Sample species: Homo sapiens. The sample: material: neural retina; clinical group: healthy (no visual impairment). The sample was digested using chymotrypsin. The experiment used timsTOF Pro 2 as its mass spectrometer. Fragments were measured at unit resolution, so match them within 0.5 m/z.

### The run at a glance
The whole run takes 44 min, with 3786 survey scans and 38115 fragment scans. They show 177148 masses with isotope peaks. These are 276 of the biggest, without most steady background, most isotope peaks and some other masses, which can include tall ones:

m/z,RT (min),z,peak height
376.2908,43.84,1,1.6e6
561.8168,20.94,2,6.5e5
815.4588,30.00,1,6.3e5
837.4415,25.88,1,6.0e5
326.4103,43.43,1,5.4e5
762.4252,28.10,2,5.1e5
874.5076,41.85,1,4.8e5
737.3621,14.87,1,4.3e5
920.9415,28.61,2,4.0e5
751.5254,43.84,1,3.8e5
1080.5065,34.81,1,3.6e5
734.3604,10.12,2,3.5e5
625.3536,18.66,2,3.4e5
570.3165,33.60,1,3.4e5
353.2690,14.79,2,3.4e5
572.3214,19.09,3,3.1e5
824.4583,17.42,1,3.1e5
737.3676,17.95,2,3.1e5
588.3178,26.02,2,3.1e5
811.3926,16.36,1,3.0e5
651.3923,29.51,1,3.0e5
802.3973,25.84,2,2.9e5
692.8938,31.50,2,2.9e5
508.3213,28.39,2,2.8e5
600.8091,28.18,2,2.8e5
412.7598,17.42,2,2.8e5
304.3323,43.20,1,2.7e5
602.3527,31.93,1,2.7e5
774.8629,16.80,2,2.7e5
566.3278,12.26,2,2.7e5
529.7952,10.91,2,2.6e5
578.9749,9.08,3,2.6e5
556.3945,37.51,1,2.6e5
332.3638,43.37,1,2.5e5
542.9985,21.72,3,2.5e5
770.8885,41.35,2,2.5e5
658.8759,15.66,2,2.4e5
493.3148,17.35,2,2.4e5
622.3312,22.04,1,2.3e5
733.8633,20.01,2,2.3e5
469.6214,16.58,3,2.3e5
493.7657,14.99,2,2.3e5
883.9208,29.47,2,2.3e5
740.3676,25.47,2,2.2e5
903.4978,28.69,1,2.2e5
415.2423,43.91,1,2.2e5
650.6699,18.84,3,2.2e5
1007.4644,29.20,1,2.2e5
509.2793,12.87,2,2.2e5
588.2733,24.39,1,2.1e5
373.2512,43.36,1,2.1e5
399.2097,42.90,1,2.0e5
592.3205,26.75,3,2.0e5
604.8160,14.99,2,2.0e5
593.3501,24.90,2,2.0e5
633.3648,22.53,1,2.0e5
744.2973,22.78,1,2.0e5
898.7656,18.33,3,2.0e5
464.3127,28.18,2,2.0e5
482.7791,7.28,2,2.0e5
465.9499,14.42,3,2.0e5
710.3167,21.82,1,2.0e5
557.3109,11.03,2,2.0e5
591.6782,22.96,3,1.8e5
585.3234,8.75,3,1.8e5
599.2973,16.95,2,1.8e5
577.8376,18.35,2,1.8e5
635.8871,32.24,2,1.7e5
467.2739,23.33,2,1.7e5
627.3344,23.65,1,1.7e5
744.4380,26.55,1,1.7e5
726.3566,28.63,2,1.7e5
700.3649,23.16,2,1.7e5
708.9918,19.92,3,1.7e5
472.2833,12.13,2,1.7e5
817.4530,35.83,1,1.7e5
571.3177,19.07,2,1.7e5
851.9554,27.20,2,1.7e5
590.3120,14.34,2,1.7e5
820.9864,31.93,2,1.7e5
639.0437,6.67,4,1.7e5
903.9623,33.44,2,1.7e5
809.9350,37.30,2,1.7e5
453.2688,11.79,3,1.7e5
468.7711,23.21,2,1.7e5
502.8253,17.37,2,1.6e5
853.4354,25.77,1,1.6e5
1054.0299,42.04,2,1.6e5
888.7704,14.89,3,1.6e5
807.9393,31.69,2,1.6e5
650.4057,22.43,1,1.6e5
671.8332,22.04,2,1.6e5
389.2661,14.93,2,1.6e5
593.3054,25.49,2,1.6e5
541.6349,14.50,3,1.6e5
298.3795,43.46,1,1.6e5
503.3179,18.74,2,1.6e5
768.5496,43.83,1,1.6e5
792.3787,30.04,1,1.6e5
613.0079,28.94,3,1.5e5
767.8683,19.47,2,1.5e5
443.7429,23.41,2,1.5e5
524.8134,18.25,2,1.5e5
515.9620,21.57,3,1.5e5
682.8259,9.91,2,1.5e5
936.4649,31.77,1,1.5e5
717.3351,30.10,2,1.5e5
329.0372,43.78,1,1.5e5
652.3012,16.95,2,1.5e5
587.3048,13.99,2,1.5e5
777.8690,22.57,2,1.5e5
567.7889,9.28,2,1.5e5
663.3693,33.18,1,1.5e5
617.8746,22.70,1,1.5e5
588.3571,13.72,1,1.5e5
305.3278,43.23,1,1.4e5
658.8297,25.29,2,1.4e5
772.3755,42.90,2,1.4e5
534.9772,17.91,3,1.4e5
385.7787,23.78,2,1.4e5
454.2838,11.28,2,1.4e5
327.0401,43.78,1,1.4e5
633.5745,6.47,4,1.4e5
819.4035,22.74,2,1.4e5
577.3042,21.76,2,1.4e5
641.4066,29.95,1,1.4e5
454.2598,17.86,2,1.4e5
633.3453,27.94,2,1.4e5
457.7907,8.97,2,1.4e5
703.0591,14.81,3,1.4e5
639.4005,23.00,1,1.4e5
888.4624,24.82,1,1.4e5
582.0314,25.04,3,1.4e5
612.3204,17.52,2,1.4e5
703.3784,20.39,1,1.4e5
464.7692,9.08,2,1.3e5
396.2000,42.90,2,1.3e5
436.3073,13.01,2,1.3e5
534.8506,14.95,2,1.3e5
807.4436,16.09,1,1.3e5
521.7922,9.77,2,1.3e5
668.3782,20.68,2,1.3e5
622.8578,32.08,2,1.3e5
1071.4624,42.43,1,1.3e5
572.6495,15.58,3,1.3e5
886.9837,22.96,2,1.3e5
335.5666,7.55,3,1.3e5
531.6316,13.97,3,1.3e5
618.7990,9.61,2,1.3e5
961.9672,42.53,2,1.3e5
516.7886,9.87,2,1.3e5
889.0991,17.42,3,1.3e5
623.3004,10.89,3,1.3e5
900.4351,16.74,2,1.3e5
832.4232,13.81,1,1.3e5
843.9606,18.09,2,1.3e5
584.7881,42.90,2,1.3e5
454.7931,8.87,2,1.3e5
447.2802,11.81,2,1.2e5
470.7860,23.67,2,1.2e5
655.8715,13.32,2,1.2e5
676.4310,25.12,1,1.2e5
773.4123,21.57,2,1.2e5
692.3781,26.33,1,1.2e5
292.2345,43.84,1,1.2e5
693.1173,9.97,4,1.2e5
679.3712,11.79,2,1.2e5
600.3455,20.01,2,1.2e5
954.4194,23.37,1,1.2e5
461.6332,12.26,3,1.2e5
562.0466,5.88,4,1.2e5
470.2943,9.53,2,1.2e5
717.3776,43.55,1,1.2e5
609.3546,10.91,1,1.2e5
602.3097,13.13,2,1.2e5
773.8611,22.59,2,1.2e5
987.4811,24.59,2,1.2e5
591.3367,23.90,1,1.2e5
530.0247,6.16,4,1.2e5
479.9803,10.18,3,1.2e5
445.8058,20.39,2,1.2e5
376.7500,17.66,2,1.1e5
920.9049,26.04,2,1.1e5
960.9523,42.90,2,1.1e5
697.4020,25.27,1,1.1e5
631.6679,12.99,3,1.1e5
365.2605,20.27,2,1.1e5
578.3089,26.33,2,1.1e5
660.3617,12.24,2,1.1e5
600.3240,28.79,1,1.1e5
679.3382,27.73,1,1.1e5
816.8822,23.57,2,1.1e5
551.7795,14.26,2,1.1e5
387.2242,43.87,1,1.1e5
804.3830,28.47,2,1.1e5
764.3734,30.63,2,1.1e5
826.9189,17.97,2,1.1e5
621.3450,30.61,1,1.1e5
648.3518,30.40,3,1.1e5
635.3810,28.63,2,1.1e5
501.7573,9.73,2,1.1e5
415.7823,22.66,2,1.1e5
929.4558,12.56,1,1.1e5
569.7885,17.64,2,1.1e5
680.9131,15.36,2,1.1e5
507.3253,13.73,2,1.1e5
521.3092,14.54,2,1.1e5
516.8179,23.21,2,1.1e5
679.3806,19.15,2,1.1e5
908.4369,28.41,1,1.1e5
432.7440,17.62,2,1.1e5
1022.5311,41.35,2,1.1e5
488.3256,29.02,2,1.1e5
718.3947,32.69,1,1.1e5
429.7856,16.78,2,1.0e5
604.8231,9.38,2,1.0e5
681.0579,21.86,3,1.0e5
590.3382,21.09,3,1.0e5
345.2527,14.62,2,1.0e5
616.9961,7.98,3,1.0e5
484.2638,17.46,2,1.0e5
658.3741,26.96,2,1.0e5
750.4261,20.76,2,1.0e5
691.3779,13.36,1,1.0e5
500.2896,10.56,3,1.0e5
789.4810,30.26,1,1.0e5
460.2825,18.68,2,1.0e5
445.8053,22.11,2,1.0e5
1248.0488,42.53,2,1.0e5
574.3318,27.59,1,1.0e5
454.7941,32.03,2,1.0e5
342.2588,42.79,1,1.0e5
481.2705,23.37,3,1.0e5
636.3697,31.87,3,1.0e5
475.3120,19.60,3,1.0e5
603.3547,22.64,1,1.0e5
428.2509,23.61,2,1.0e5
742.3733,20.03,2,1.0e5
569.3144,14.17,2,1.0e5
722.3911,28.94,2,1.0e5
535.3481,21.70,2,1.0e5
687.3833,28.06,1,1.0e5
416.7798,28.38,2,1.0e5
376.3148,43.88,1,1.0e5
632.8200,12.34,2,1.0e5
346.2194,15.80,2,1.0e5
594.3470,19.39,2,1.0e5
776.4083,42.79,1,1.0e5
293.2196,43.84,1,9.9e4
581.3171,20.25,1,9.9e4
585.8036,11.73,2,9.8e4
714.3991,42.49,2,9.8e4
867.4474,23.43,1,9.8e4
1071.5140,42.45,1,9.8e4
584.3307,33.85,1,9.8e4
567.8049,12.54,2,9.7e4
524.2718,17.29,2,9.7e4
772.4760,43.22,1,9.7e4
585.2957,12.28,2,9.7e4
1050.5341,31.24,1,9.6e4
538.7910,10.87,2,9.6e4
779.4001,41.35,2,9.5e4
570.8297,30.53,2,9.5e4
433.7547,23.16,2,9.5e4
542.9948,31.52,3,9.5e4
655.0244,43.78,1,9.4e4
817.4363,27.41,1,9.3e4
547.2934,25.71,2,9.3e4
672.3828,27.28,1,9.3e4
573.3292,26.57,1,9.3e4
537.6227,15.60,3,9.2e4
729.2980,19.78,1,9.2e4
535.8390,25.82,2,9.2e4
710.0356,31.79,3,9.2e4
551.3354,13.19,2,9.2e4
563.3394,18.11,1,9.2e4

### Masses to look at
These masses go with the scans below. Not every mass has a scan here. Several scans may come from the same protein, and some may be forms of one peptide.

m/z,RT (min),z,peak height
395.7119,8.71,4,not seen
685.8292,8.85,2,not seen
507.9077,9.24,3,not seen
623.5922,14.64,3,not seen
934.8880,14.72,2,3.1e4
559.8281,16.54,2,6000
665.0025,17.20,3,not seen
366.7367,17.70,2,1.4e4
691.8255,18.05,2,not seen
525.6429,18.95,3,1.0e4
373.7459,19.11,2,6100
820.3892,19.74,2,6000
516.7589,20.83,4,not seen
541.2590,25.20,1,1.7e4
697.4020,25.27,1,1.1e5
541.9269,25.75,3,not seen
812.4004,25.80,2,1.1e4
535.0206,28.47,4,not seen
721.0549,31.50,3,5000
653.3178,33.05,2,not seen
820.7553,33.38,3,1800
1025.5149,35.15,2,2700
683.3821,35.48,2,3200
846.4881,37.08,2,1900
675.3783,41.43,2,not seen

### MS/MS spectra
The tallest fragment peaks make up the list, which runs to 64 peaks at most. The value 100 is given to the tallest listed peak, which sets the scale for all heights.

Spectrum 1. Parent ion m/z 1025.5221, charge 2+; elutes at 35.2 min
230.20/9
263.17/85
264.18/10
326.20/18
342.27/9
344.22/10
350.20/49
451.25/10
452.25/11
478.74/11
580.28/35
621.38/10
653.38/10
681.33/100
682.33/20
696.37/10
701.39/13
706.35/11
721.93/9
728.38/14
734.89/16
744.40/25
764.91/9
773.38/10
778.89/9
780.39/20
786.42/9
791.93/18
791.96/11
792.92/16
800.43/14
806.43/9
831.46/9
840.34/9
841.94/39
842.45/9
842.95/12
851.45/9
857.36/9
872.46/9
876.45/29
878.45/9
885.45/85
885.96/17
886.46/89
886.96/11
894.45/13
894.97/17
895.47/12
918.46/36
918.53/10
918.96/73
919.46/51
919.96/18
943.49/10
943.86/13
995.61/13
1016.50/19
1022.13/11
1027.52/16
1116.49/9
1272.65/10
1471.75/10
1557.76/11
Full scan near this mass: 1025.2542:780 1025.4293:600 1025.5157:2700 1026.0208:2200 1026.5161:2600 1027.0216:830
Peptide: TLPLDVM[Oxidation]KNEIVTETSPF, 99%
From: Microtubule-associated protein 2 (MAP2, P11137)
Marked peaks: 263.17 y2+, 350.20 y3+, 451.25 y4+, 580.28 y5+, 681.33 y6+, 780.39 y7+, 706.35 y12++, 918.46 y16++, 786.42 b7+, 800.43 b14++, 894.45 b16++, 876.45 y8-NH3+, 621.38 b6-H2O+, 886.46 a8+, 1016.50 parent-H2O++, 682.33 y6+ isotope

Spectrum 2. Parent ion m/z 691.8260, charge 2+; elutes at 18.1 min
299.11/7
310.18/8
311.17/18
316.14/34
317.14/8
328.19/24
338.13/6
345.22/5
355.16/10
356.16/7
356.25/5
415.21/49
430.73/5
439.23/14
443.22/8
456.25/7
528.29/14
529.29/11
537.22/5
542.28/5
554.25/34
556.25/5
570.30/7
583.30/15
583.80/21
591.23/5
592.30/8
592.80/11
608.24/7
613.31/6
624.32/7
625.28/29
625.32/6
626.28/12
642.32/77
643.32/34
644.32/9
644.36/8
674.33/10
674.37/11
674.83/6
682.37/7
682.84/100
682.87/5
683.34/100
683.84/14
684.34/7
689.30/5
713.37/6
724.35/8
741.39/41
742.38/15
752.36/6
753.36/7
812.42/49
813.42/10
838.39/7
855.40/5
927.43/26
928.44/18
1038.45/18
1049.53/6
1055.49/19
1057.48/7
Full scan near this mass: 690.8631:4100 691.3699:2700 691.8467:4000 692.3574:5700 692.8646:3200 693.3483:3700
Peptide: QAQQDAVNIVC[Carbamidomethyl]H, 99%
From: 26S proteasome non-ATPase regulatory subunit 4 (PSMD4, P55036)
Marked peaks: 316.14 y2+, 415.21 y3+, 528.29 y4+, 741.39 y6+, 812.42 y7+, 927.43 y8+, 1055.49 y9+, 592.30 y10++, 328.19 b3+, 456.25 b4+, 855.40 b8+, 299.11 y2-NH3+, 1038.45 y9-NH3+, 583.30 y10-H2O++, 310.18 b3-H2O+, 311.17 b3-NH3+, 439.23 b4-NH3+, 554.25 b5-NH3+, 838.39 b8-NH3+, 1049.53 b10-H2O+, 713.37 a7+, 625.28 b6-NH3+ or y5-NH3+, 642.32 y5+ or b6+, 682.84 parent-H2O++, 742.38 y6+ isotope, 813.42 y7+ isotope, 928.44 y8+ isotope

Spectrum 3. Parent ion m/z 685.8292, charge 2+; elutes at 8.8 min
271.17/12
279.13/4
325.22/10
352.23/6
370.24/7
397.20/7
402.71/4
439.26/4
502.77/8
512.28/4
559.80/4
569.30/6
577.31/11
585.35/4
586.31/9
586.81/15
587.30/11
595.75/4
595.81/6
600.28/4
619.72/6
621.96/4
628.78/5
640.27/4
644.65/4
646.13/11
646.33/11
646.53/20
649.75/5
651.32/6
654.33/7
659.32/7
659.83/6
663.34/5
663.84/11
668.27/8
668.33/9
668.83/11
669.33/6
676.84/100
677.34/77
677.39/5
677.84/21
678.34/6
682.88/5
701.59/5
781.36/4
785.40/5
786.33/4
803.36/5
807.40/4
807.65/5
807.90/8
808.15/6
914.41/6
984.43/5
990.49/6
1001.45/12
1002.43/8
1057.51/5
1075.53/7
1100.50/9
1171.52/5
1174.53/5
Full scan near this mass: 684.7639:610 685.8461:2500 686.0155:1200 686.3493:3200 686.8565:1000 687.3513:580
Peptide: QAAVSKQSSSTNY, 99%
From: LIM domain and actin-binding protein 1 (LIMA1, Q9UHB6)
Marked peaks: 397.20 y3+, 914.41 y8+, 1001.45 y9+, 1100.50 y10+, 271.17 b3+, 370.24 b4+, 585.35 b6+, 1075.53 b11+, 279.13 y2-NH3+, 640.27 y6-H2O+, 984.43 y9-NH3+, 577.31 y11-H2O++, 352.23 b4-H2O+, 439.26 b5-H2O+, 1057.51 b11-H2O+, 586.31 y11++ or b12-H2O++, 676.84 parent-H2O++, 1002.43 y9+ isotope

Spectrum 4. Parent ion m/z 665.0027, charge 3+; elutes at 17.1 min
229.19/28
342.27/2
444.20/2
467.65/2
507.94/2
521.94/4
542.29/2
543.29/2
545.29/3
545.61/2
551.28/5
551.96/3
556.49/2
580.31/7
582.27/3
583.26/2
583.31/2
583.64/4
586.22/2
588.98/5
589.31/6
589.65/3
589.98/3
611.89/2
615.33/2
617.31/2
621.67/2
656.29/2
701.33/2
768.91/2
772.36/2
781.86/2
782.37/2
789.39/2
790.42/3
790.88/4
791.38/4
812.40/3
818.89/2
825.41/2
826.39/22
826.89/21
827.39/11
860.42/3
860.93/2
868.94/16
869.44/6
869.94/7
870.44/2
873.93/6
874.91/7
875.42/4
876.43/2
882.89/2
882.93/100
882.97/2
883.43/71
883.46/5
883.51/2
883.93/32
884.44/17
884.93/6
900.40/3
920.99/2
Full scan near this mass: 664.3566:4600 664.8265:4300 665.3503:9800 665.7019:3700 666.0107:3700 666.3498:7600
Peptide: GEQEKEAQHKDQTAALPL, 90%
From: Microtubule-associated protein 2 (MAP2, P11137)
Marked peaks: 229.19 y2+, 342.27 y3+, 701.33 b6+, 900.40 b8+, 790.88 b14++, 826.39 b15++, 882.93 b16++

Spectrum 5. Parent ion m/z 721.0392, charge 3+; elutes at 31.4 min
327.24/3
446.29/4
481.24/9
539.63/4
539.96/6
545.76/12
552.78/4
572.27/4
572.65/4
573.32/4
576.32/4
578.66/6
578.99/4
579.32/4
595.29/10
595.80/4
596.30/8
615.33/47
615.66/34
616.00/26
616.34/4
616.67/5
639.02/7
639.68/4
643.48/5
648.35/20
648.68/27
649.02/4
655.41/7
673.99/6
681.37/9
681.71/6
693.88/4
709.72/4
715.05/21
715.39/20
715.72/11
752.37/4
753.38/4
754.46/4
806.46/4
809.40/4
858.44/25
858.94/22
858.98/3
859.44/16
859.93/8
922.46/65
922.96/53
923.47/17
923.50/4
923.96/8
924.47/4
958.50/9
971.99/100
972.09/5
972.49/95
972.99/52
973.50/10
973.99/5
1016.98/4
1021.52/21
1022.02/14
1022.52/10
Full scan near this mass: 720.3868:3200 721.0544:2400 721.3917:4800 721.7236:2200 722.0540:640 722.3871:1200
Peptide: TSADRETAEEVSARIVQVVT, 99%
From: Microtubule-associated protein 2 (MAP2, P11137)
Marked peaks: 545.76 y5+, 922.46 b17++, 615.66 b17+++, 971.99 b18++, 648.68 b18+++, 1022.02 b19++ or y19-H2O++, 715.39 parent-H2O+++

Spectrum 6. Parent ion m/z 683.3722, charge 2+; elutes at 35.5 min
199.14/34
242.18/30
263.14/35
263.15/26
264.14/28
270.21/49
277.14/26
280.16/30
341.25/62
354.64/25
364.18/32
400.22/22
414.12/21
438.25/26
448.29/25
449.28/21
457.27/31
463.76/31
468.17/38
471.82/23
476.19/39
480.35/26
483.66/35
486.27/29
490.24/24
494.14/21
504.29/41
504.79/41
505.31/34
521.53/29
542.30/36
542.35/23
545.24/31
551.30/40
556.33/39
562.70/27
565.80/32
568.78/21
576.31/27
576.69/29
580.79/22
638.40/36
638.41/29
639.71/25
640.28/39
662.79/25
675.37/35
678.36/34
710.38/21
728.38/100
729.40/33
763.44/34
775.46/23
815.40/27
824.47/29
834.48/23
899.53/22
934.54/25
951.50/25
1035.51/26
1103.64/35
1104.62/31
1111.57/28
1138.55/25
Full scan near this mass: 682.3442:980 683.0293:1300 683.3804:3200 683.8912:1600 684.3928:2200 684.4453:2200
Peptide: GLVAPISPGPLTPM[Oxidation], 99%
From: Microtubule-associated protein 2 (MAP2, P11137)
Marked peaks: 263.14 y2+, 364.18 y3+, 728.38 y7+, 815.40 y8+, 270.21 b3+, 341.25 b4+, 438.25 b5+, 551.30 b6+, 638.40 b7+, 1103.64 b12+, 710.38 y7-H2O+, 242.18 a3+, 729.40 y7+ isotope, 1104.62 b12+ isotope

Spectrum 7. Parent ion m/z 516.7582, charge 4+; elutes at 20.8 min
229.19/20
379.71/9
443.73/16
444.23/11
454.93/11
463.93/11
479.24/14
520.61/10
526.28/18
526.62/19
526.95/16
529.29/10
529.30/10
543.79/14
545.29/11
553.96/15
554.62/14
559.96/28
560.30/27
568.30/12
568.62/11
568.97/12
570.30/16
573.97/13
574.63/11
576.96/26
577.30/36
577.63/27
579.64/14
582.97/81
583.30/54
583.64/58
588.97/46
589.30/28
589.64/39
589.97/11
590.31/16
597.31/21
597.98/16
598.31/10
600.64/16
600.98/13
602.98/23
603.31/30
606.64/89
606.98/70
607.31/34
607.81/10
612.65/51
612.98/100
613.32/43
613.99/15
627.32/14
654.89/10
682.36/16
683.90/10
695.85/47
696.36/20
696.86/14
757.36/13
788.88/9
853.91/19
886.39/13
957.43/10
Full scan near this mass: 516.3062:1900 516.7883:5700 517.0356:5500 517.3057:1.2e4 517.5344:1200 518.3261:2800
Peptide: [Acetyl]-ADERKDEAKAPHWTSAPL, 80%; else ADERK[Acetyl]DEAKAPHWTSAPL, 15%
From: Microtubule-associated protein 2 (MAP2, P11137)
Marked peaks for the first candidate: 454.93 y8++, 589.64 y11++, 853.91 y15++, 757.36 b6+, 886.39 b7+, 443.73 b7++, 957.43 b8+, 479.24 b8++, 627.32 b11++, 695.85 b12++, 788.88 b13++, 588.97 b15+++, 229.19 y2+ or b2+, 612.65 b16+++ or y16+++

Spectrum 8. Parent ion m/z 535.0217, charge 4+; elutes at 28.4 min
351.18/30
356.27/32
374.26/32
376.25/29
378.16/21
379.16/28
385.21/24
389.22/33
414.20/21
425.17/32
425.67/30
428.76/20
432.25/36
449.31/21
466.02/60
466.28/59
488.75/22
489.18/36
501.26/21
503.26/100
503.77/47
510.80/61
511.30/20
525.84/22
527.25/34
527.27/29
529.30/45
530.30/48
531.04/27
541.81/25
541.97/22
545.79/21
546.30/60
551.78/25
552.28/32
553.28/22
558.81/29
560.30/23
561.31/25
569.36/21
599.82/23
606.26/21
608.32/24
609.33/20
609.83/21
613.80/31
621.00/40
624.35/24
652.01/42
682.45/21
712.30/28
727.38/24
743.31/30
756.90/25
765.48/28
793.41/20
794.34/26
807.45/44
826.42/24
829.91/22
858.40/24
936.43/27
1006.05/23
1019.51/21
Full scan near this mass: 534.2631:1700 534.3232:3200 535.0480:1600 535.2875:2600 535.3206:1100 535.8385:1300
Peptide: REKDVFDDIPKWEGKQF, 99%
From: Microtubule-associated protein 2 (MAP2, P11137)
Marked peaks: 608.32 y5+, 794.34 y6+, 1019.51 y8+, 624.35 y10++, 414.20 b3+, 529.30 b4+, 503.26 b8++, 765.48 b12++, 829.91 b13++, 858.40 b14++, 511.30 b4-H2O+

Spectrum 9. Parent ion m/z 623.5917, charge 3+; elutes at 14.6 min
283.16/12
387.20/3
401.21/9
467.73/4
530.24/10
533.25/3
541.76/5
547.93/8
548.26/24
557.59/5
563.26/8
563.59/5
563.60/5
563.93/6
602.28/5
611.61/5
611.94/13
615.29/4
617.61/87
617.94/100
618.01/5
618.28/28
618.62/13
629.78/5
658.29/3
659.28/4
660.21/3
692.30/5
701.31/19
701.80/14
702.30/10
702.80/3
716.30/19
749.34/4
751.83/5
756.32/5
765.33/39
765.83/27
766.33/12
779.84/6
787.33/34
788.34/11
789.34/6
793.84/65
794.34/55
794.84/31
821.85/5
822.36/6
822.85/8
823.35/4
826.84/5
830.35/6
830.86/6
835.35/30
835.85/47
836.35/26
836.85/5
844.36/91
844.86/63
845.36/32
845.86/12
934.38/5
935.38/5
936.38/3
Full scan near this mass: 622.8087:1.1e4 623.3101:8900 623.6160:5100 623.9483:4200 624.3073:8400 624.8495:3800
Peptide: REDEEGAFGEHGSQGTY, 99%
From: Microtubule-associated protein 2 (MAP2, P11137)
Marked peaks: 283.16 y2+, 749.34 y7+, 541.76 y10++, 401.21 b3+, 530.24 b4+, 659.28 b5+, 716.30 b6+, 787.33 b7+, 934.38 b8+, 701.31 b13++, 765.33 b14++, 793.84 b15++, 844.36 b16++, 835.35 b16-H2O++, 617.94 parent-H2O+++, 788.34 b7+ isotope

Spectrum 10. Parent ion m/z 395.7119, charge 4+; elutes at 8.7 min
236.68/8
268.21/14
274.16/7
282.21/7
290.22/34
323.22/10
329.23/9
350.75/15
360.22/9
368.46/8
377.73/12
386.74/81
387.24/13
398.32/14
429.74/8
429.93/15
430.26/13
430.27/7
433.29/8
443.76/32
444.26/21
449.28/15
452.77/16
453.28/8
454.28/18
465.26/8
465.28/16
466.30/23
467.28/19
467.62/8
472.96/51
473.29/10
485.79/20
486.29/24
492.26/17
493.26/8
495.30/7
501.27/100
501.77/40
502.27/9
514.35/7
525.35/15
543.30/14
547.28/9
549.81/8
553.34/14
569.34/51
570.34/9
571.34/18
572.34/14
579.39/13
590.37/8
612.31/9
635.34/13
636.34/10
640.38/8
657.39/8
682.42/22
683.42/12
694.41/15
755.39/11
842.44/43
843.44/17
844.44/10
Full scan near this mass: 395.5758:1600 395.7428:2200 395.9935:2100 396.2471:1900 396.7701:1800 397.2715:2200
Peptide: ARRSVSDNDIRKY, 99%
From: Transitional endoplasmic reticulum ATPase (VCP, P55072)
Marked peaks: 466.30 y3+, 579.39 y4+, 290.22 y4++, 694.41 y5+, 657.39 b6+, 329.23 b6++, 386.74 b7++, 443.76 b8++, 501.27 b9++, 449.28 y3-NH3+, 553.34 b5-NH3+, 640.38 b6-NH3+

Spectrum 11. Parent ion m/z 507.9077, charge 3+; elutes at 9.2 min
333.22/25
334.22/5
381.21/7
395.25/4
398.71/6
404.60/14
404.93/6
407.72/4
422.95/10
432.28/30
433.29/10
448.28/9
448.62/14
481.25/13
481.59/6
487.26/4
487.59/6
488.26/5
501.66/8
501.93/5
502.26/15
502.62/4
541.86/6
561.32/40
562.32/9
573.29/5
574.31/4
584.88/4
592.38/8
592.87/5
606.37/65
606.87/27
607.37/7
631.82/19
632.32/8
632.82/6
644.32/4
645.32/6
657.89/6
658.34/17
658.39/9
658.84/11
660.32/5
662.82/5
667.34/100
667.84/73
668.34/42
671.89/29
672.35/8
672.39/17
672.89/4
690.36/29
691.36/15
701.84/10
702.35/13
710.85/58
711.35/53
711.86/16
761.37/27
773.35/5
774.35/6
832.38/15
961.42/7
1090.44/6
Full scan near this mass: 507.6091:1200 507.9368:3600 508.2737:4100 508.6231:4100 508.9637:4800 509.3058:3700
Peptide: TSADRETAEEVSAR, 99%
From: Microtubule-associated protein 2 (MAP2, P11137)
Marked peaks: 333.22 y3+, 432.28 y4+, 561.32 y5+, 690.36 y6+, 631.82 y11++, 667.34 y12++, 710.85 y13++, 660.32 b6+, 832.38 b8+, 961.42 b9+, 481.25 b9++, 1090.44 b10+, 672.39 y6-H2O+, 422.95 y8-H2O++, 487.26 y9-H2O++, 658.34 y12-H2O++, 701.84 y13-H2O++, 407.72 b8-H2O++, 761.37 y7+ or b7+, 502.26 parent-H2O+++, 433.29 y4+ isotope, 562.32 y5+ isotope, 691.36 y6+ isotope

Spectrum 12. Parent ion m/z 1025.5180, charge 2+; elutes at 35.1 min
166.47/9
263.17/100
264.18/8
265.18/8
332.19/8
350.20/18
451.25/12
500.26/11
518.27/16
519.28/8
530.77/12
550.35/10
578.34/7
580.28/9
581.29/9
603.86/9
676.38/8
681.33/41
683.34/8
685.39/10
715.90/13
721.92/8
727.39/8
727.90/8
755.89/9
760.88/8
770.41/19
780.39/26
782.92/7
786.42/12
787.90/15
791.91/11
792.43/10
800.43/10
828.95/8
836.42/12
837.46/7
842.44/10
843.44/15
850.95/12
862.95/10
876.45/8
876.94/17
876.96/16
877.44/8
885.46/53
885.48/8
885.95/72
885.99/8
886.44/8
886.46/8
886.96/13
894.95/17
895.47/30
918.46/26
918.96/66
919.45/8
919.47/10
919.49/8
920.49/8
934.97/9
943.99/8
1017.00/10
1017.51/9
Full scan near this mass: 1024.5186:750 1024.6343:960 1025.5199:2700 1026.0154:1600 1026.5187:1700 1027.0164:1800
The same precursor as scan 1 and at about the same time. The peaks in common include scan 1's b7+, y2+, y3+, y4+, y5+, y6+, y7+ and y16++.
Peptide: TLPLDVM[Oxidation]KNEIVTETSPF, 99%
From: Microtubule-associated protein 2 (MAP2, P11137)
Marked peaks: 263.17 y2+, 350.20 y3+, 451.25 y4+, 580.28 y5+, 681.33 y6+, 780.39 y7+, 755.89 y13++, 918.46 y16++, 786.42 b7+, 332.19 y3-H2O+, 876.45 y8-NH3+, 886.46 a8+

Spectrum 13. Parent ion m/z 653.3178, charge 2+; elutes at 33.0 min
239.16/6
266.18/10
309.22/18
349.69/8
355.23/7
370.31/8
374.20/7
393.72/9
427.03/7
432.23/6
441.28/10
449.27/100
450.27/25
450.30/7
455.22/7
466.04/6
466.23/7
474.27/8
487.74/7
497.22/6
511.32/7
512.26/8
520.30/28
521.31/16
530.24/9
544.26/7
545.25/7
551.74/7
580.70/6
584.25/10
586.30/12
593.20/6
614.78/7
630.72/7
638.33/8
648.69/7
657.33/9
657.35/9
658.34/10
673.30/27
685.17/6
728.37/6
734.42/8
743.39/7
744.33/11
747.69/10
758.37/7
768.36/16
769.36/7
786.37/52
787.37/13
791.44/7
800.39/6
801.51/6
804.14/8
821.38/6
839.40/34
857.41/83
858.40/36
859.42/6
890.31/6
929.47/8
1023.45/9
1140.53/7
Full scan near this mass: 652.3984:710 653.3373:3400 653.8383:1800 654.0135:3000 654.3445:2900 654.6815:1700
Peptide: EAAGGESALAPSVF, 90%
From: a variant or close relative of Microtubule-associated protein 2 (MAP2, P11137)
Marked peaks: 449.27 y4+, 520.30 y5+, 791.44 y8+, 673.30 b8+, 786.37 b9+, 857.41 b10+, 1140.53 b13+, 432.23 y4-NH3+, 497.22 b6-H2O+, 584.25 b7-H2O+, 768.36 b9-H2O+, 839.40 b10-H2O+, 1023.45 b12-H2O+, 758.37 a9+, 450.27 y4+ isotope, 769.36 b9-H2O+ isotope, 787.37 b9+ isotope, 858.40 b10+ isotope

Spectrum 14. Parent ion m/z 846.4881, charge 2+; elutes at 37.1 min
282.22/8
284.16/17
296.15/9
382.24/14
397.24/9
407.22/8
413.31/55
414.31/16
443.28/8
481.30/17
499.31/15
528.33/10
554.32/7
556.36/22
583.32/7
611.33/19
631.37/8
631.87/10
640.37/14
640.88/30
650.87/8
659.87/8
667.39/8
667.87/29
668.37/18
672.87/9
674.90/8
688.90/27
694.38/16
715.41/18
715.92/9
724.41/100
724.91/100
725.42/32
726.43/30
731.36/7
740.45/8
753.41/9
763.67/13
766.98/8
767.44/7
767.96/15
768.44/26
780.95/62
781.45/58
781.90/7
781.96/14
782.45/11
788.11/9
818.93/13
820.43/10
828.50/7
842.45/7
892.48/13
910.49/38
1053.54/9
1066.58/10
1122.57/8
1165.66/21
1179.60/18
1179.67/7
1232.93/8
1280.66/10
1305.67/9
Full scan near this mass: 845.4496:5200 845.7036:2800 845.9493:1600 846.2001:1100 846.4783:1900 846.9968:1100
Peptide: IIGATNRPDIIDPAIL, 99%
From: Transitional endoplasmic reticulum ATPase (VCP, P55072)
Marked peaks: 413.31 y4+, 528.33 y5+, 1122.57 y10+, 284.16 b3+, 724.41 b14++ or y14-H2O++, 780.95 b15++ or y15-H2O++, 414.31 y4+ isotope

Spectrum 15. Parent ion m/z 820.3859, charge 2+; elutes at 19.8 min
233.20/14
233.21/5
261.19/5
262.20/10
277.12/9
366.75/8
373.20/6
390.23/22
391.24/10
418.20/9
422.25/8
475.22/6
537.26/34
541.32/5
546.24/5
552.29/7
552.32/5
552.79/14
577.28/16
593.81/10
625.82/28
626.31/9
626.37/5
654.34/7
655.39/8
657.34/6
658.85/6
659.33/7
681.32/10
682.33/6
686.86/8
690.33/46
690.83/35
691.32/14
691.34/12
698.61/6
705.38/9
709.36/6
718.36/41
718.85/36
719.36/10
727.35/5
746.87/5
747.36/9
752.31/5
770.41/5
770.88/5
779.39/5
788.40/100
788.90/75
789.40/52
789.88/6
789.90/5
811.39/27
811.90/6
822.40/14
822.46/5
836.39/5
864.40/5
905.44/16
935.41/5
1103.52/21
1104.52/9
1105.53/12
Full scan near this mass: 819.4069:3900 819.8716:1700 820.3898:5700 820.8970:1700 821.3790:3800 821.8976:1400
Peptide: FIEM[Oxidation]PTEAKKDEW, 99%
From: Microtubule-associated protein 2 (MAP2, P11137)
Marked peaks: 577.28 y4+, 705.38 y5+, 905.44 y7+, 1103.52 y9+, 552.29 y9++, 625.82 y10++, 690.33 y11++, 746.87 y12++, 261.19 b2+, 390.23 b3+, 537.26 b4+, 864.40 b7+, 935.41 b8+, 718.36 b12++, 681.32 y11-H2O++, 373.20 b3-NH3+, 233.20 a2+, 836.39 a7+, 811.39 parent-H2O++, 1104.52 y9+ isotope

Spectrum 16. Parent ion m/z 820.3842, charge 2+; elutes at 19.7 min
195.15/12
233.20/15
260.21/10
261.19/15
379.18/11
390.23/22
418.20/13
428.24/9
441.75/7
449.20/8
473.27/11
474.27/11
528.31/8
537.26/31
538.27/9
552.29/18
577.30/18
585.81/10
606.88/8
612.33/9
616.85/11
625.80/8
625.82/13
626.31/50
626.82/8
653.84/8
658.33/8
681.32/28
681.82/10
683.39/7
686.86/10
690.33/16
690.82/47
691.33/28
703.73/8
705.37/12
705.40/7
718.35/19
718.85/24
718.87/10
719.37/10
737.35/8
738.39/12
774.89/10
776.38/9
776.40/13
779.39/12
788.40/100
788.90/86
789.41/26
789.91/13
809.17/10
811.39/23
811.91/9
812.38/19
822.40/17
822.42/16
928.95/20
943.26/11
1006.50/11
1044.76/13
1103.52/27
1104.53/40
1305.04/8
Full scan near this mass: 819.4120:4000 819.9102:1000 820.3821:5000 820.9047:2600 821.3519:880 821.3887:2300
Same precursor as scan 15 and at about the same time. The peaks in common include that scan's b3+, b4+, y4+, y5+, y9+, y9++, y10++ and y11++.
Peptide: FIEM[Oxidation]PTEAKKDEW, 99%
From: Microtubule-associated protein 2 (MAP2, P11137)
Marked peaks: 449.20 y3+, 577.30 y4+, 705.37 y5+, 776.40 y6+, 1006.50 y8+, 1103.52 y9+, 552.29 y9++, 625.82 y10++, 690.33 y11++, 261.19 b2+, 390.23 b3+, 537.26 b4+, 653.84 b11++, 233.20 a2+, 718.35 b12++ or b6-NH3+, 811.39 parent-H2O++, 538.27 b4+ isotope

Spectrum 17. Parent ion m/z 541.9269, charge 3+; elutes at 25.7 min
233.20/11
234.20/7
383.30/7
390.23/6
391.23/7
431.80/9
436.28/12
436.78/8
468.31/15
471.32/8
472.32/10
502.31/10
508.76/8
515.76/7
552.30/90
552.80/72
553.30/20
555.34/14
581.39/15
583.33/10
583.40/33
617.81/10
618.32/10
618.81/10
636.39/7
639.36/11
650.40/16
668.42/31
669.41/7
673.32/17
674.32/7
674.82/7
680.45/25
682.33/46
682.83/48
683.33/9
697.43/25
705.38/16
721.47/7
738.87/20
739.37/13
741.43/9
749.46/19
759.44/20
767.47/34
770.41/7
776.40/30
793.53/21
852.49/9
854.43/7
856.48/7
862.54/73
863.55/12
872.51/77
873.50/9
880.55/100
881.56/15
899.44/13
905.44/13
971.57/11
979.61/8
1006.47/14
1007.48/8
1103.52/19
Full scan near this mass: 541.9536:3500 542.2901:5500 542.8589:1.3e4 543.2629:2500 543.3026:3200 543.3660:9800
Relative to scan 16, the neutral mass is about 15.99 Da lighter. The peaks in common include that scan's b3+, y5+, y6+, y8+, y9+ and y9++. Moved by the same mass, divided by the ion's charge: scan 16's y10++ to 617.81, y11++ to 682.33.
Peptide: FIEMPTEAKKDEW, 99%
From: Microtubule-associated protein 2 (MAP2, P11137)
Marked peaks: 705.38 y5+, 776.40 y6+, 905.44 y7+, 1006.47 y8+, 1103.52 y9+, 552.30 y9++, 617.81 y10++, 682.33 y11++, 738.87 y12++, 390.23 b3+, 618.32 b5+, 233.20 a2+, 1007.48 y8+ isotope

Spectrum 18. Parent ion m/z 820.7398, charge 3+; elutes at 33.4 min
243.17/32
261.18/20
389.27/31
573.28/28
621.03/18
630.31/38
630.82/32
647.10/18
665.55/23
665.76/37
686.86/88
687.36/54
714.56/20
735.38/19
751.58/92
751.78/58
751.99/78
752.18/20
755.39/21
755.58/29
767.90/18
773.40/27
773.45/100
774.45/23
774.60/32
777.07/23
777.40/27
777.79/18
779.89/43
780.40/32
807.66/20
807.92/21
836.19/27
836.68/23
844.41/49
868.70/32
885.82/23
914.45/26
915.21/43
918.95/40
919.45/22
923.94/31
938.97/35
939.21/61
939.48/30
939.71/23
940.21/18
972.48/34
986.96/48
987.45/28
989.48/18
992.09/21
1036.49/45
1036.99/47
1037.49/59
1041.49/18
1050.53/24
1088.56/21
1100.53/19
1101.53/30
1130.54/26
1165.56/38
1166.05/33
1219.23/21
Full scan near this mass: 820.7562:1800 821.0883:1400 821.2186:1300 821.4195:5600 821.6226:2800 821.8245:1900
Peptide: TTQNQKSQDVELWEGEVVKEL, 99%
From: LIM domain and actin-binding protein 1 (LIMA1, Q9UHB6)
Marked peaks: 261.18 y2+, 389.27 y3+, 773.45 y7+, 1088.56 y9+, 665.76 y11++, 573.28 b5+, 1130.54 b10+, 686.86 b12++, 779.89 b13++, 844.41 b14++, 986.96 b17++, 1036.99 b18++, 1100.53 b19++, 1165.56 b20++, 777.40 b20+++, 755.39 y7-H2O+, 630.31 b11++ or y16+++, 774.45 y7+ isotope

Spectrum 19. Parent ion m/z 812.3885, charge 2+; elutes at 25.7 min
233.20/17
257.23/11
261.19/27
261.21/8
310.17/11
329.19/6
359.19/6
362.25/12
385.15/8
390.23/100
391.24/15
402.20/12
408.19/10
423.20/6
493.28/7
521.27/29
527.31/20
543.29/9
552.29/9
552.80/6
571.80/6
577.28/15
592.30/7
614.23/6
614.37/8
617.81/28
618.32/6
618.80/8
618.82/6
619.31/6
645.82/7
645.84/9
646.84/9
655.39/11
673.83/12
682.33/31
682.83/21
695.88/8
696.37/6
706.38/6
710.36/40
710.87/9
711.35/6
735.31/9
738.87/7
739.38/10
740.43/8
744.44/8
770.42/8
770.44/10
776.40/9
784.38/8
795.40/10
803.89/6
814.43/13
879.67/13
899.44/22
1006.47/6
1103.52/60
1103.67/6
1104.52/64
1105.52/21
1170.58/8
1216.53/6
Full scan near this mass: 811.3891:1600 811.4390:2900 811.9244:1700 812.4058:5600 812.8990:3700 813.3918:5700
The same neutral mass as scan 17, at another charge and at about the same time. The peaks in common include scan 17's b5+, y6+, y8+, y9+, y9++, y10++, y11++ and y12++.
Peptide: FIEMPTEAKKDEW, 99%
From: Microtubule-associated protein 2 (MAP2, P11137)
Marked peaks: 577.28 y4+, 776.40 y6+, 1006.47 y8+, 1103.52 y9+, 552.29 y9++, 617.81 y10++, 682.33 y11++, 738.87 y12++, 261.19 b2+, 390.23 b3+, 521.27 b4+, 618.32 b5+, 645.84 b11++, 710.36 b12++, 1216.53 y10-H2O+, 233.20 a2+, 362.25 a3+, 493.28 a4+, 391.24 b3+ isotope

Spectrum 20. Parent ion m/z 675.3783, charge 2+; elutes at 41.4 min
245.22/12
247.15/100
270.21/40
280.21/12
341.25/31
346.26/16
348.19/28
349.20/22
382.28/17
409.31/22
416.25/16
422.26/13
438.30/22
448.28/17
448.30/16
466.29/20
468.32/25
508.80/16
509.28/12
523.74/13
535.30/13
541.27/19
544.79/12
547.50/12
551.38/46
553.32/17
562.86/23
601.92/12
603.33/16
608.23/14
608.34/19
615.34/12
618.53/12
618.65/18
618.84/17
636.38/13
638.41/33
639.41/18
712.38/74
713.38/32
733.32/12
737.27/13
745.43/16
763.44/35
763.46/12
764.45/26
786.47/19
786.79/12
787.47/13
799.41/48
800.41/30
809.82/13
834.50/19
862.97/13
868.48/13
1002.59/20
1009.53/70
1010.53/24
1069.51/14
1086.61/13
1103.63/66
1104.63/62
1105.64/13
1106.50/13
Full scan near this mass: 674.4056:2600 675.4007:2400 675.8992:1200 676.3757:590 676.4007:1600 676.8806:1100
Relative to scan 6, the neutral mass is about 15.99 Da lighter. The peaks in common include that scan's b3+, b4+, b5+, b6+, b7+ and b12+. Shifted by that mass: that scan's y2+ to 247.15, y3+ to 348.19, y7+ to 712.38, y8+ to 799.41.
Peptide: GLVAPISPGPLTPM, 99%
From: Microtubule-associated protein 2 (MAP2, P11137)
Marked peaks: 247.15 y2+, 348.19 y3+, 615.34 y6+, 712.38 y7+, 799.41 y8+, 1009.53 y10+, 270.21 b3+, 341.25 b4+, 438.30 b5+, 551.38 b6+, 638.41 b7+, 1002.59 b11+, 1103.63 b12+, 639.41 b7+ isotope, 713.38 y7+ isotope, 800.41 y8+ isotope, 1010.53 y10+ isotope

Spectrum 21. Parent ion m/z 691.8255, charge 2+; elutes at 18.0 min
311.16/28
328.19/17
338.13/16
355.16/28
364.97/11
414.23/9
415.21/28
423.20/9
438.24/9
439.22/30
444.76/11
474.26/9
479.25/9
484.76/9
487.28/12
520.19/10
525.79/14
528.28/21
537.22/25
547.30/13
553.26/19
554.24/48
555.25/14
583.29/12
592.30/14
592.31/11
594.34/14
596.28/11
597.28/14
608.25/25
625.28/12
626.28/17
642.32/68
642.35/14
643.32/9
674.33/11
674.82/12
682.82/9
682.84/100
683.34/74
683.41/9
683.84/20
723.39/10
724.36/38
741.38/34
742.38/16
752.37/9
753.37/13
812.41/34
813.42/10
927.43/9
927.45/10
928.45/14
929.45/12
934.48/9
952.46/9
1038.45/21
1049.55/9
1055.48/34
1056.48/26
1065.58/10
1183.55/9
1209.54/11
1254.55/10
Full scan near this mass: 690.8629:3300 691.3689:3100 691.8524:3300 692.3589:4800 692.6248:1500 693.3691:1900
Same precursor as scan 2 and at about the same time. Shared peaks include scan 2's b3+, y3+, y4+, y6+, y7+, y8+, y9+ and y10++.
Peptide: QAQQDAVNIVC[Carbamidomethyl]H, 99%
From: 26S proteasome non-ATPase regulatory subunit 4 (PSMD4, P55036)
Marked peaks: 415.21 y3+, 528.28 y4+, 741.38 y6+, 812.41 y7+, 927.45 y8+, 1055.48 y9+, 1183.55 y10+, 592.30 y10++, 1254.55 y11+, 328.19 b3+, 1038.45 y9-NH3+, 311.16 b3-NH3+, 438.24 b4-H2O+, 439.22 b4-NH3+, 553.26 b5-H2O+, 554.24 b5-NH3+, 723.39 b7-H2O+, 1049.55 b10-H2O+, 1209.54 b11-H2O+, 625.28 b6-NH3+ or y5-NH3+, 642.32 y5+ or b6+, 724.36 b7-NH3+ or y6-NH3+, 682.84 parent-H2O++, 555.25 b5-NH3+ isotope, 742.38 y6+ isotope, 813.42 y7+ isotope, 1056.48 y9+ isotope

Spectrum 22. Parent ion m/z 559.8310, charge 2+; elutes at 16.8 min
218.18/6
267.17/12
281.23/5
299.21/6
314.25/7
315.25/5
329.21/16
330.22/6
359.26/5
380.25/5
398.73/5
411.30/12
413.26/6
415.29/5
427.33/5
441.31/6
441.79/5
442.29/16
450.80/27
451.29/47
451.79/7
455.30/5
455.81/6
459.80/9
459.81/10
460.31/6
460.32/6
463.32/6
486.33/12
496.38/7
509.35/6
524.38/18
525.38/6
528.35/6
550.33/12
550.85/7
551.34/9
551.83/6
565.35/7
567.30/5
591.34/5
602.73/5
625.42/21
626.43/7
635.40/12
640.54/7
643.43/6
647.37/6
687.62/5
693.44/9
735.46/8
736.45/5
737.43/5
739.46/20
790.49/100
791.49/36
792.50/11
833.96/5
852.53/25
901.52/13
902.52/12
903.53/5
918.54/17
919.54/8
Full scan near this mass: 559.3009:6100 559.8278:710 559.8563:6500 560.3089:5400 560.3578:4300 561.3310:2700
Peptide: TVQPKGKITF, 99%
From: 26S proteasome non-ATPase regulatory subunit 4 (PSMD4, P55036) (or a close relative)
Marked peaks: 267.17 y2+, 380.25 y3+, 565.35 y5+, 693.44 y6+, 790.49 y7+, 918.54 y8+, 459.81 y8++, 509.35 y9++, 329.21 b3+, 739.46 b7+, 852.53 b8+, 901.52 y8-NH3+, 450.80 y8-H2O++, 550.85 parent-H2O++, 791.49 y7+ isotope, 919.54 y8+ isotope

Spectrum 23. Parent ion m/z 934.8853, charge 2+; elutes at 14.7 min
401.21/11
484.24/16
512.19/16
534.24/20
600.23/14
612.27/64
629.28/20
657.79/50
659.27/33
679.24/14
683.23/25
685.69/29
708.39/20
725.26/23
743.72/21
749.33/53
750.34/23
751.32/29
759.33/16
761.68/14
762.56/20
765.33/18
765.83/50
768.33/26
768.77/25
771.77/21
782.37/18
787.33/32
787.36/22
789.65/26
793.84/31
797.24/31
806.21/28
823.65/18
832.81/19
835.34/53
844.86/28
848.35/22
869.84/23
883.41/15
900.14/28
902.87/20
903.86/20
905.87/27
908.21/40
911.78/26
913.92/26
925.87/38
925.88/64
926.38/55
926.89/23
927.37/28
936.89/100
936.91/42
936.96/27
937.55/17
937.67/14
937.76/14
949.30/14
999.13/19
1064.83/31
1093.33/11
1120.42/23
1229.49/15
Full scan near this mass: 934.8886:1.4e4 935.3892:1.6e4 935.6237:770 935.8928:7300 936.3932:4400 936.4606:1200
Same neutral mass as scan 9, in a different charge state and at about the same time. Recurring here: scan 9's b3+, b5+, b7+, b15++ and y7+.
Peptide: REDEEGAFGEHGSQGTY, 99%
From: Microtubule-associated protein 2 (MAP2, P11137)
Marked peaks: 612.27 y6+, 749.33 y7+, 401.21 b3+, 659.27 b5+, 787.33 b7+, 1120.42 b10+, 657.79 b12++, 793.84 b15++, 512.19 b4-H2O+, 759.33 a7+, 925.88 parent-H2O++, 750.34 y7+ isotope

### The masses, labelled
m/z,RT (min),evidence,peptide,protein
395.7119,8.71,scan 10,ARRSVSDNDIRKY,VCP
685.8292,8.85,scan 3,QAAVSKQSSSTNY,LIMA1
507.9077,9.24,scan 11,TSADRETAEEVSAR,MAP2
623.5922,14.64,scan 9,REDEEGAFGEHGSQGTY,MAP2
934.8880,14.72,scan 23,REDEEGAFGEHGSQGTY,MAP2
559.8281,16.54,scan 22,TVQPKGKITF,PSMD4 (or a close relative)
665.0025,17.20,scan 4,GEQEKEAQHKDQTAALPL,MAP2
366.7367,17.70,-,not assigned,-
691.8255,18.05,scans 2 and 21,QAQQDAVNIVC[Carbamidomethyl]H,PSMD4
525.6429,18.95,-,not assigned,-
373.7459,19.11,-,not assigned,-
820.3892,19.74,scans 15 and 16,FIEM[Oxidation]PTEAKKDEW,MAP2
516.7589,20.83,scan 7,[Acetyl]-ADERKDEAKAPHWTSAPL (site uncertain),MAP2
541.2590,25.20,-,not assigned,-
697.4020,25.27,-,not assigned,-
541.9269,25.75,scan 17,FIEMPTEAKKDEW,MAP2
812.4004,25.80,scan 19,FIEMPTEAKKDEW,MAP2
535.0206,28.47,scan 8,REKDVFDDIPKWEGKQF,MAP2
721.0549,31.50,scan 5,TSADRETAEEVSARIVQVVT,MAP2
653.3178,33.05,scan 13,EAAGGESALAPSVF,a variant or close relative of MAP2
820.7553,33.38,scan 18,TTQNQKSQDVELWEGEVVKEL,LIMA1
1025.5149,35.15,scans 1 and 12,TLPLDVM[Oxidation]KNEIVTETSPF,MAP2
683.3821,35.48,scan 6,GLVAPISPGPLTPM[Oxidation],MAP2
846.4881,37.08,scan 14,IIGATNRPDIIDPAIL,VCP
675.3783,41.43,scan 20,GLVAPISPGPLTPM,MAP2

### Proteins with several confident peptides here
- Scans 1, 4, 5, 6, 7, 8, 9, 11, 12, 13, 15, 16, 17, 19, 20 and 23: 10 peptides of Microtubule-associated protein 2 (MAP2, P11137) or of its close relatives.
- Scans 2, 21 and 22: 2 peptides of 26S proteasome non-ATPase regulatory subunit 4 (PSMD4, P55036). These scans cover residues 27-38 and 77-86 of its 377 residues. 1 of the peptides could also come from a close relative.
- Scans 3 and 18: 2 peptides of LIM domain and actin-binding protein 1 (LIMA1, Q9UHB6). These scans cover residues 275-287 and 720-740 of its 759 residues.
- Scans 10 and 14: 2 peptides of Transitional endoplasmic reticulum ATPase (VCP, P55072). These scans cover residues 619-634 and 743-755 of its 806 residues.